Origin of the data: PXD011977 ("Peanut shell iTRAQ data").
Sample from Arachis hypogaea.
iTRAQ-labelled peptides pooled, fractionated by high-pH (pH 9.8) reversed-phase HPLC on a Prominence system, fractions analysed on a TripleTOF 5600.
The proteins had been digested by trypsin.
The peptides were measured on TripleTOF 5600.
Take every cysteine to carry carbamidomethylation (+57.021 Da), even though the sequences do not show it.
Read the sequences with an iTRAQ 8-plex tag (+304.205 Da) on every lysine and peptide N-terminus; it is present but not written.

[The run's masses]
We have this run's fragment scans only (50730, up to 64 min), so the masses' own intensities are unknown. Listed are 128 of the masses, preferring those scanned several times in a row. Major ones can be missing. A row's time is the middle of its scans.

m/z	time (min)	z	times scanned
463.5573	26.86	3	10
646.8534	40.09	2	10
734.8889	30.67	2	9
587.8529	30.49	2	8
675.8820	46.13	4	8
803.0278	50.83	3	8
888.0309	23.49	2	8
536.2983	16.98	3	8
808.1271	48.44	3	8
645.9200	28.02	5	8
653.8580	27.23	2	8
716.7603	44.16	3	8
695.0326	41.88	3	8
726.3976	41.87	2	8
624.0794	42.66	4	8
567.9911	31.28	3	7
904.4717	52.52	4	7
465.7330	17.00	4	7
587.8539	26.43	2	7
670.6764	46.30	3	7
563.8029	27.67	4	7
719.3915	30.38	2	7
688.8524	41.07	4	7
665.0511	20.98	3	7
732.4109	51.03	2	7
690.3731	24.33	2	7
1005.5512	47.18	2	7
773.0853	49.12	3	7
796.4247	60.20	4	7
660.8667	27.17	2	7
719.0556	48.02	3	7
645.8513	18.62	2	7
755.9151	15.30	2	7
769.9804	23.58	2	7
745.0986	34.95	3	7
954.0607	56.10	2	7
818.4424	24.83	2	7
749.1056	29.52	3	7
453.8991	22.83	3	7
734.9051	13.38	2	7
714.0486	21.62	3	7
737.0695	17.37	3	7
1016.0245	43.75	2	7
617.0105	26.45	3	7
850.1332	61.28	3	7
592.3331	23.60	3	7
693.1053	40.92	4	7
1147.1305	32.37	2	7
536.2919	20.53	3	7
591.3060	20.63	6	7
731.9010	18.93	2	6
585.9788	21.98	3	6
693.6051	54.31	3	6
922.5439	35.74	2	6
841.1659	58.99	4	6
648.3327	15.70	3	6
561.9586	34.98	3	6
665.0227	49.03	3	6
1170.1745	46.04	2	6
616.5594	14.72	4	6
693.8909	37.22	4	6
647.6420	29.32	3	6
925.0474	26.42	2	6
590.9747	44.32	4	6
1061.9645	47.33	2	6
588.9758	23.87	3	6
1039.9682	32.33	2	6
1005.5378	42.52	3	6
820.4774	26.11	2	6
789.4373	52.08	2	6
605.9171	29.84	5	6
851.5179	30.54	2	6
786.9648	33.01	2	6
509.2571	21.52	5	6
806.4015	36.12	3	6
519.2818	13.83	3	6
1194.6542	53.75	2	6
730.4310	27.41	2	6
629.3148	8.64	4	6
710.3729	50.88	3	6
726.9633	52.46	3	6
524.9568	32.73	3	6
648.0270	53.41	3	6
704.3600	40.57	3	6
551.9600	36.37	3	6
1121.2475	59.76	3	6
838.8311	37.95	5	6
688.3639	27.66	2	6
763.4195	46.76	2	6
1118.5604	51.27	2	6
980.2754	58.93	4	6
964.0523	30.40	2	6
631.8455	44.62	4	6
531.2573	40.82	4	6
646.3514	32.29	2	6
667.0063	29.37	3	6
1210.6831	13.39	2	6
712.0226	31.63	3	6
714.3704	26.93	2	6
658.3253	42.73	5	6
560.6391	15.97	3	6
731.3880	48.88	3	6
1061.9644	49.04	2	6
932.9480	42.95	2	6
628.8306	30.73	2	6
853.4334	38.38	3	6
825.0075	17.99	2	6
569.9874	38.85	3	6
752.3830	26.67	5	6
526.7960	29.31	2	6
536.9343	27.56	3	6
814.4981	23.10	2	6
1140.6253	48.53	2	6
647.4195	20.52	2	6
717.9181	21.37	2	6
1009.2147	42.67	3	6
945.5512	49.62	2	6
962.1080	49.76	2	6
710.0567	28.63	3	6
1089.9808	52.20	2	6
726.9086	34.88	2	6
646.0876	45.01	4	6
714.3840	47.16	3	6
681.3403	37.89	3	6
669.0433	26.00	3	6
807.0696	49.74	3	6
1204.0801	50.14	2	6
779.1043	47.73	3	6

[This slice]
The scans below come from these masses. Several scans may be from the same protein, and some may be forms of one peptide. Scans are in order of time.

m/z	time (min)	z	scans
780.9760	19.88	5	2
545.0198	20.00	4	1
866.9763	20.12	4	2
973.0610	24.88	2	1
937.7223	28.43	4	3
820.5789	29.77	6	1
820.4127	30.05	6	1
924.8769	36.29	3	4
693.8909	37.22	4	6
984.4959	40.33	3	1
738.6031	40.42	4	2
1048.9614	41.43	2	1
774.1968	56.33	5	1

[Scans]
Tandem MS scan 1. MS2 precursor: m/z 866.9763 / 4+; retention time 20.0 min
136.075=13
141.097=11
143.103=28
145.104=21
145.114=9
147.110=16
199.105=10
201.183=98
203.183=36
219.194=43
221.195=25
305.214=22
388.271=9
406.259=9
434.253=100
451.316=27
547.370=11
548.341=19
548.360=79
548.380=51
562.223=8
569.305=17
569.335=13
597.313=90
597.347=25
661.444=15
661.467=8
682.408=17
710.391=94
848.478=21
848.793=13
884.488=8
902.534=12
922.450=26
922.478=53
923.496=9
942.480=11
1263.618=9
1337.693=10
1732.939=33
Fragment ions: 136.075 = imm. Y, 305.214 = cleaved tag, 406.259 = a(1), 434.253 = b(1), 451.316 = y(1), 548.380 = y(2), 569.335 = a(2), 597.313 = b(2), 661.444 = y(3), 682.408 = a(3), 710.391 = b(3), 848.478 = y(14)^3, 922.478 = b(5), 1263.618 = b(8), 1337.693 = y(9), 1732.939 = precursor^2
ID: EYIPDPEDKKPEGYDDIPK
Confidence: 0.99
Could also be: none
Source protein: Calreticulin (Ahy_A09g044816, A0A445BKU9)

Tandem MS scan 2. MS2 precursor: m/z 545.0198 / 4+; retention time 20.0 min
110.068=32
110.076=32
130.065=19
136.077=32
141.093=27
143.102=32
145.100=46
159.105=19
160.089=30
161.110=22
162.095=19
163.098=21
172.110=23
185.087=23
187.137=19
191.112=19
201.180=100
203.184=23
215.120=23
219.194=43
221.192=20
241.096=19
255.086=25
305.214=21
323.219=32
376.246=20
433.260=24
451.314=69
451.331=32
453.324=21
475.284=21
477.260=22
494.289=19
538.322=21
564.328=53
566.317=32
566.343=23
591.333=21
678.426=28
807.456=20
Fragment ions: none
ID: no reliable match

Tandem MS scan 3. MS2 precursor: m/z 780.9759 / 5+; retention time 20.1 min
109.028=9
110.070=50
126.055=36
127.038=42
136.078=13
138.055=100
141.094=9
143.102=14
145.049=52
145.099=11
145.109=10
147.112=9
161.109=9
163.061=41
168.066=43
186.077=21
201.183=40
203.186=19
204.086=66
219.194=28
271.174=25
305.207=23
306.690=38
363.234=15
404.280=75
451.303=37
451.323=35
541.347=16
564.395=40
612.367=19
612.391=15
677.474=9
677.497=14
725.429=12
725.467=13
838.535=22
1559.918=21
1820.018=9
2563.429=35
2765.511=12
Fragment ions: none
ID: not identified

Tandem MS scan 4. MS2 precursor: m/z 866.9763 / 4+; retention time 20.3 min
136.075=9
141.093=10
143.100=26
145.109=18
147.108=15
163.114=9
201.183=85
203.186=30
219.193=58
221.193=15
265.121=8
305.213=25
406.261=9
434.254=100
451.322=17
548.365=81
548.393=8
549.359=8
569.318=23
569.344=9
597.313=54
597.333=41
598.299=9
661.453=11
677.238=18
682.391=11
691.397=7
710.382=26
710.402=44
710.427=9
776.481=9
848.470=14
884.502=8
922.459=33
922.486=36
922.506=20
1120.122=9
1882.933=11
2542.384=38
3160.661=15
Same precursor as scan 1 and at about the same time. Shared peaks include scan 1's b(1), b(2), b(3), b(5), y(1) and y(3).
Fragment ions: 136.075 = imm. Y, 305.213 = cleaved tag, 406.261 = a(1), 434.254 = b(1), 451.322 = y(1), 548.365 = y(2), 569.318 = a(2), 597.313 = b(2), 661.453 = y(3), 677.238 = internal PEGYDD, 710.402 = b(3), 776.481 = y(4), 848.470 = b(9)^2, 922.486 = b(5)
ID: EYIPDPEDKKPEGYDDIPK
Confidence: 0.99
Could also be: none
Source protein: Calreticulin (Ahy_A09g044816, A0A445BKU9)

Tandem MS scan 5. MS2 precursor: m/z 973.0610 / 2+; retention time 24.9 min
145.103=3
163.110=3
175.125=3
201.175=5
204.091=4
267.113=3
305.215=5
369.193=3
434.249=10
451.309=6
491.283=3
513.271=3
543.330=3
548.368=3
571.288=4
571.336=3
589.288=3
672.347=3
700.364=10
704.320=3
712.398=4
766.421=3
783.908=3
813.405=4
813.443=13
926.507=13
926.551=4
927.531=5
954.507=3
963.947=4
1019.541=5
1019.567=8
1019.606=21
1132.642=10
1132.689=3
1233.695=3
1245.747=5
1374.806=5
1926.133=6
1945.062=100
Fragment ions: 434.249 = b(1), 543.330 = a(2), 672.347 = a(3), 700.364 = b(3), 712.398 = y(6), 813.443 = b(4), 926.507 = b(5), 1019.567 = y(9), 1132.642 = y(10), 1233.695 = b(8), 1245.747 = y(11), 1374.806 = y(12)
ID: EHEILPPLPVGFHR
Confidence: 0.90
Could also be: none
Source protein: Xylulose kinase (Ahy_A07g033302, A0A445C8W8)

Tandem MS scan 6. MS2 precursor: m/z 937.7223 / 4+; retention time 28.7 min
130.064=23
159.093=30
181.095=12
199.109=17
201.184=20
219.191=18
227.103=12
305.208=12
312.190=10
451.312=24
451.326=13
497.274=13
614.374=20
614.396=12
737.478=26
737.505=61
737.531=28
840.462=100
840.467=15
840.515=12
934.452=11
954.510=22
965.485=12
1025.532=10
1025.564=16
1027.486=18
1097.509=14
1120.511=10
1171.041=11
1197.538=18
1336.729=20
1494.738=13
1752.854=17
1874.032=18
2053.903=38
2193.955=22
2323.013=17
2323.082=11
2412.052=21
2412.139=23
Fragment ions: 159.093 = imm. W, 312.190 = internal PTI, 451.312 = y(1), 614.374 = y(2), 737.505 = b(1), 840.467 = y(4), 934.452 = b(10)^2, 954.510 = y(5), 1025.564 = y(6), 1027.486 = b(12)^2, 1120.511 = b(13)^2, 1171.041 = b(14)^2, 1197.538 = b(15)-H2O^2, 1336.729 = y(9), 1752.854 = b(9), 2323.082 = b(14)-H2O, 2412.139 = b(15)
ID: KPEDWDDEEDGEWTAPTIANPEYK
Confidence: 0.99
Could also be: none
Source protein: Calreticulin (Ahy_A09g044816, A0A445BKU9)

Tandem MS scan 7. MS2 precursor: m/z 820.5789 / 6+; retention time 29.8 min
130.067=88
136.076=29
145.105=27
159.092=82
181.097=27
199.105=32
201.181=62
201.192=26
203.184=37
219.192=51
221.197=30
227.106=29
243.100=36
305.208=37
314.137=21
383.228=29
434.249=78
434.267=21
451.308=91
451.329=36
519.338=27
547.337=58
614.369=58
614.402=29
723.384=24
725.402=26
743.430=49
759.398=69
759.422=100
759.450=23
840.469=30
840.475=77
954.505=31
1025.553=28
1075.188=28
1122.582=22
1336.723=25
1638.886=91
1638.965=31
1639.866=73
Fragment ions: 136.076 = imm. Y, 159.092 = imm. W, 383.228 = internal APTI, 434.249 = b(1), 519.338 = a(2), 547.337 = b(2), 725.402 = y(3)-H2O, 743.430 = y(3), 759.422 = b(4), 840.475 = y(4), 954.505 = y(5), 1025.553 = y(6), 1075.188 = b(20)^3, 1336.723 = y(9)
ID: EIPDPDAKKPEDWDDEEDGEWTAPTIANPEYK picked at isotope +1
Confidence: 0.90
Could also be: none
Source protein: Calreticulin (Ahy_A09g044816, A0A445BKU9)

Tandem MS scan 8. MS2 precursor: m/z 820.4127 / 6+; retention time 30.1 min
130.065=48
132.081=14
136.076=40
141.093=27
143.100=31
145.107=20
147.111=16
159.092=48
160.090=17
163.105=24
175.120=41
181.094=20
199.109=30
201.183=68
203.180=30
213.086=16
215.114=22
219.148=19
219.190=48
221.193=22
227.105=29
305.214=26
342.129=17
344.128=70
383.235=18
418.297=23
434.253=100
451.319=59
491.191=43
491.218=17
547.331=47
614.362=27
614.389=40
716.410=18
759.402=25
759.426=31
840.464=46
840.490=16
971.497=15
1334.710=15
Compared with scan 6, this peptide measures about 1169.57 Da heavier. Shared peaks include scan 6's y(1), y(2) and y(4).
Fragment ions: 136.076 = imm. Y, 159.092 = imm. W, 305.214 = cleaved tag, 342.129 = internal PED, 434.253 = b(1), 451.319 = y(1), 547.331 = b(2), 614.389 = y(2), 759.426 = b(4), 840.464 = y(4), 971.497 = b(6)
ID: EIPDPDAKKPEDWDDEEDGEWTAPTIANPEYK
Confidence: 0.60
Could also be: none
Source protein: Calreticulin (Ahy_A09g044816, A0A445BKU9), if the peptide is right

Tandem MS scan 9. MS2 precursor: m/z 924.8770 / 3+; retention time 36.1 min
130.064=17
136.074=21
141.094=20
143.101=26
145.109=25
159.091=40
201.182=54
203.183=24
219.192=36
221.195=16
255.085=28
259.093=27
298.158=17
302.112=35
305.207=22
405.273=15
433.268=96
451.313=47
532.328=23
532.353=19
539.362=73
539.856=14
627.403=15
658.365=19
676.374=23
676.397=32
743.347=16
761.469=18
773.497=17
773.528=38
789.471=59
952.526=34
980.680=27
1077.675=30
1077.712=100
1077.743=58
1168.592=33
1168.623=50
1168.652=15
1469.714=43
Fragment ions: 136.074 = imm. Y, 159.091 = imm. W, 302.112 = internal DW, 405.273 = a(1), 433.268 = b(1), 451.313 = y(1), 532.328 = b(2), 539.362 = y(4)^2, 658.365 = b(4)-H2O, 676.397 = b(4), 789.471 = b(5), 952.526 = b(6), 980.680 = y(3), 1077.712 = y(4), 1168.623 = b(8), 1469.714 = b(10)
ID: QVGSLYTDWDLLPPKK
Confidence: 0.99
Could also be: none
Source protein: Calreticulin (Ahy_A09g044816, A0A445BKU9)

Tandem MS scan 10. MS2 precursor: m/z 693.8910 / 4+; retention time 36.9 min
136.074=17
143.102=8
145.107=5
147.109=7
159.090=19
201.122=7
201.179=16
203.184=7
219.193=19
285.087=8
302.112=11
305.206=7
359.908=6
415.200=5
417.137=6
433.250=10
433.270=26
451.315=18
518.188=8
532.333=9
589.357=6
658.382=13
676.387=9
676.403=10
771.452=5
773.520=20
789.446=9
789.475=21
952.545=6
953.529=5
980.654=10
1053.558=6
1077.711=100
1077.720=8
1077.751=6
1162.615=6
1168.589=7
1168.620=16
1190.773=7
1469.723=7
Same neutral mass as scan 9, in a different charge state. Shared peaks include scan 9's b(2), b(4), b(5), b(6), b(8), b(10), y(1) and y(4).
Fragment ions: 136.074 = imm. Y, 159.090 = imm. W, 359.908 = y(4)^3, 417.137 = internal DWD, 433.270 = b(1), 451.315 = y(1), 518.188 = internal TDWD, 532.333 = b(2), 589.357 = b(3), 658.382 = b(4)-H2O, 676.387 = b(4), 771.452 = b(5)-H2O, 789.475 = b(5), 952.545 = b(6), 980.654 = y(3), 1077.720 = y(4), 1168.620 = b(8), 1469.723 = b(10)
ID: QVGSLYTDWDLLPPKK
Confidence: 0.99
Could also be: none
Source protein: Calreticulin (Ahy_A09g044816, A0A445BKU9)

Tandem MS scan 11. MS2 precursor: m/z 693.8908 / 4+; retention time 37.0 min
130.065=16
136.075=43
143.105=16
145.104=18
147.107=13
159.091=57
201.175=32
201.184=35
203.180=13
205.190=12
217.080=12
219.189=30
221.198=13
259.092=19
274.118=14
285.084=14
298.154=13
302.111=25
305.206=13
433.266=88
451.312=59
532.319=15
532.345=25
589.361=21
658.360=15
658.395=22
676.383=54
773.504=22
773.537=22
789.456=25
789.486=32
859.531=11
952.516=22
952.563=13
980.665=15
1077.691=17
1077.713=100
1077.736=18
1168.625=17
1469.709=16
Same precursor as scan 10 and at about the same time. Recurring here: scan 10's b(3), b(4), b(5), b(8), b(10), y(1), y(3) and y(4).
Fragment ions: 136.075 = imm. Y, 159.091 = imm. W, 217.080 = internal TD, 274.118 = internal DW-CO, 302.111 = internal DW, 433.266 = b(1), 451.312 = y(1), 532.345 = b(2), 589.361 = b(3), 658.395 = b(4)-H2O, 676.383 = b(4), 789.486 = b(5), 952.516 = b(6), 980.665 = y(3), 1077.713 = y(4), 1168.625 = b(8), 1469.709 = b(10)
ID: QVGSLYTDWDLLPPKK
Confidence: 0.99
Could also be: none
Source protein: Calreticulin (Ahy_A09g044816, A0A445BKU9)

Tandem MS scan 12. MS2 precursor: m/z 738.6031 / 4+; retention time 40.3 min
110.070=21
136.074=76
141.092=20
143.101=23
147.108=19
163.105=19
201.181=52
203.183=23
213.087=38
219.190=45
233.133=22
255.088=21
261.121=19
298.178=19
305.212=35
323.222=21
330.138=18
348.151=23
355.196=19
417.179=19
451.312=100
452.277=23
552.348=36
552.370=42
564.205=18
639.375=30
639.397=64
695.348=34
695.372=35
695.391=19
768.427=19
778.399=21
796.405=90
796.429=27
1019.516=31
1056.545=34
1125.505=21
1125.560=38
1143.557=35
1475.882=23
Fragment ions: 136.074 = imm. Y, 213.087 = internal PD, 261.121 = internal PY, 305.212 = cleaved tag, 417.179 = internal FGPD, 451.312 = y(1), 452.277 = b(1), 552.370 = y(2), 639.397 = y(3), 695.372 = b(4), 778.399 = b(5)-H2O, 796.405 = b(5), 1019.516 = y(6), 1056.545 = b(7), 1125.560 = b(8)-H2O, 1143.557 = b(8)
ID: FGGETPYSIM[+15.9949]FGPDICGYSTK
Confidence: 0.90
Could also be: none
Source protein: Calreticulin (Ahy_A09g044816, A0A445BKU9)

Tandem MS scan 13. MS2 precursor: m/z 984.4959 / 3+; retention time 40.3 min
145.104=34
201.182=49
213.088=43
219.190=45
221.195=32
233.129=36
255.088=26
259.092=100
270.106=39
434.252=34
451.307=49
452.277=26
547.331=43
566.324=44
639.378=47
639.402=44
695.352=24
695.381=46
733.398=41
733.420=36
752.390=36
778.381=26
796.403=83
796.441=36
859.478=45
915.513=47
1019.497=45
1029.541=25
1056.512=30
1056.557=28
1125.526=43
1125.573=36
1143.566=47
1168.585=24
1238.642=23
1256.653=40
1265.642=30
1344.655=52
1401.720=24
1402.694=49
Same neutral mass as scan 12, at another charge and at about the same time. Shared peaks include scan 12's b(1), b(5), b(8), y(1), y(3) and y(6).
Fragment ions: 270.106 = internal GPD, 451.307 = y(1), 452.277 = b(1), 566.324 = b(3), 639.402 = y(3), 695.352 = b(4), 796.403 = b(5), 859.478 = y(5), 1019.497 = y(6), 1056.512 = b(7), 1125.573 = b(8)-H2O, 1143.566 = b(8), 1238.642 = b(9)-H2O, 1256.653 = b(9), 1344.655 = y(9), 1401.720 = y(10)
ID: FGGETPYSIM[+15.9949]FGPDICGYSTK
Confidence: 0.99
Could also be: none
Source protein: Calreticulin (Ahy_A09g044816, A0A445BKU9)

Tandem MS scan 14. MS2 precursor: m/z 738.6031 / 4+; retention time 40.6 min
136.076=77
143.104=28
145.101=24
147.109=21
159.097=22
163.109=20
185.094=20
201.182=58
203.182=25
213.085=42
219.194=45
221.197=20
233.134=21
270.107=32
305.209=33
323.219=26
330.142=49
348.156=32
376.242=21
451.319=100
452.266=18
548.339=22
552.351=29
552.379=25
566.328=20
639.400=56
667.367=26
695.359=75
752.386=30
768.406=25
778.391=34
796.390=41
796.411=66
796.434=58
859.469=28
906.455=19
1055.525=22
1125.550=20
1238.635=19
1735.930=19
Same precursor as scan 12 and at about the same time. Recurring here: that scan's b(4), b(5), y(1) and y(3).
Fragment ions: 136.076 = imm. Y, 270.107 = internal GPD, 330.142 = internal PYS-H2O, 348.156 = internal PYS, 451.319 = y(1), 566.328 = b(3), 639.400 = y(3), 667.367 = a(4), 695.359 = b(4), 778.391 = b(5)-H2O, 796.411 = b(5), 859.469 = y(5), 1125.550 = b(8)-H2O, 1238.635 = b(9)-H2O
ID: FGGETPYSIM[+15.9949]FGPDICGYSTK
Confidence: 0.90
Could also be: none
Source protein: Calreticulin (Ahy_A09g044816, A0A445BKU9)

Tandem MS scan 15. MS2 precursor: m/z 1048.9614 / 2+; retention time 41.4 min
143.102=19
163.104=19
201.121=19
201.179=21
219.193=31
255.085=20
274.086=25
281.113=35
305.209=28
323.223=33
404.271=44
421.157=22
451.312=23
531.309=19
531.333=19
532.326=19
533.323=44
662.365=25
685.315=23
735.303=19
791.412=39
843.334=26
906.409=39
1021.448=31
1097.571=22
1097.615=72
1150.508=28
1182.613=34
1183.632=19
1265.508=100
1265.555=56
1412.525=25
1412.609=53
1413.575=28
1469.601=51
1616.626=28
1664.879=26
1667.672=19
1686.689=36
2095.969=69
Fragment ions: 281.113 = y(2), 533.323 = b(2), 662.365 = b(3), 791.412 = b(4), 1021.448 = b(6), 1150.508 = b(7), 1265.555 = b(8), 1412.609 = b(9), 1469.601 = b(10), 1616.626 = b(11)
ID: VEEEDDEDFGM[+15.9949]SLFD
Confidence: 0.99
Could also be: none
Source protein: 60S acidic ribosomal protein P3 (Ahy_A10g050391, A0A445B993)

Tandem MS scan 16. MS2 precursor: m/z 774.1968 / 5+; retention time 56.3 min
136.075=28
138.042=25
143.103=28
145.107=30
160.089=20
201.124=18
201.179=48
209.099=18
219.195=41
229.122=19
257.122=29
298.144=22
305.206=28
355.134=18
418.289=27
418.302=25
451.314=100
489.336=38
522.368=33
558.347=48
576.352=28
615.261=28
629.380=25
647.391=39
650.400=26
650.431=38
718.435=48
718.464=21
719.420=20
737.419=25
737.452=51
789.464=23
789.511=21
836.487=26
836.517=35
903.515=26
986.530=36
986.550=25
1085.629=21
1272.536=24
Fragment ions: 136.075 = imm. Y, 201.124 = internal TV, 257.122 = internal AAN, 418.302 = b(1), 451.314 = y(1), 489.336 = b(2), 558.347 = b(3)-H2O, 576.352 = b(3), 629.380 = b(4)-H2O, 647.391 = b(4), 650.400 = y(4), 718.435 = b(5), 719.420 = y(5)-H2O, 737.452 = y(5), 789.464 = b(6), 836.517 = y(6), 903.515 = b(7), 986.550 = b(8)-H2O, 1085.629 = b(9)-H2O
ID: LASAAANTVTDAAEAVGHAGYEVGADASGVVSGAAK
Confidence: 0.90
Could also be: none
Source protein: Uncharacterized protein (DS421_19g665770, A0A6B9VBK0)

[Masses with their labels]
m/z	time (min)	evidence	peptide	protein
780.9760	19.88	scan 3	unknown	-
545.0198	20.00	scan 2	unknown	-
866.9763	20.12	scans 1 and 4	EYIPDPEDKKPEGYDDIPK	Calreticulin (A0A445BKU9)
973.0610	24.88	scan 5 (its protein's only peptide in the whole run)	EHEILPPLPVGFHR	Xylulose kinase (A0A445C8W8) (rests on one peptide)
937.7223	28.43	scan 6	KPEDWDDEEDGEWTAPTIANPEYK	Calreticulin (A0A445BKU9)
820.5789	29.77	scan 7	EIPDPDAKKPEDWDDEEDGEWTAPTIANPEYK picked at isotope +1	Calreticulin (A0A445BKU9)
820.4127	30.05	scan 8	EIPDPDAKKPEDWDDEEDGEWTAPTIANPEYK (uncertain)	Calreticulin (A0A445BKU9), if the peptide is right
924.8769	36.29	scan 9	QVGSLYTDWDLLPPKK	Calreticulin (A0A445BKU9)
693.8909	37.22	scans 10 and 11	QVGSLYTDWDLLPPKK	Calreticulin (A0A445BKU9)
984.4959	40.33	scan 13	FGGETPYSIM[+15.9949]FGPDICGYSTK	Calreticulin (A0A445BKU9)
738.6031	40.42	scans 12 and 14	FGGETPYSIM[+15.9949]FGPDICGYSTK	Calreticulin (A0A445BKU9)
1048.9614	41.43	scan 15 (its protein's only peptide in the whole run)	VEEEDDEDFGM[+15.9949]SLFD	60S acidic ribosomal protein P3 (A0A445B993) (rests on one peptide)
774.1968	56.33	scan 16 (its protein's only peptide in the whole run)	LASAAANTVTDAAEAVGHAGYEVGADASGVVSGAAK	Uncharacterized protein (A0A6B9VBK0) (rests on one peptide)

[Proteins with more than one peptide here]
- Scans 1, 4, 6, 7, 9, 10, 11, 12, 13 and 14: 5 peptides of Calreticulin (Ahy_A09g044816, A0A445BKU9). These scans cover residues 127-147, 197-212 and 228-278 of its 417 residues. Scan 8 may belong here too.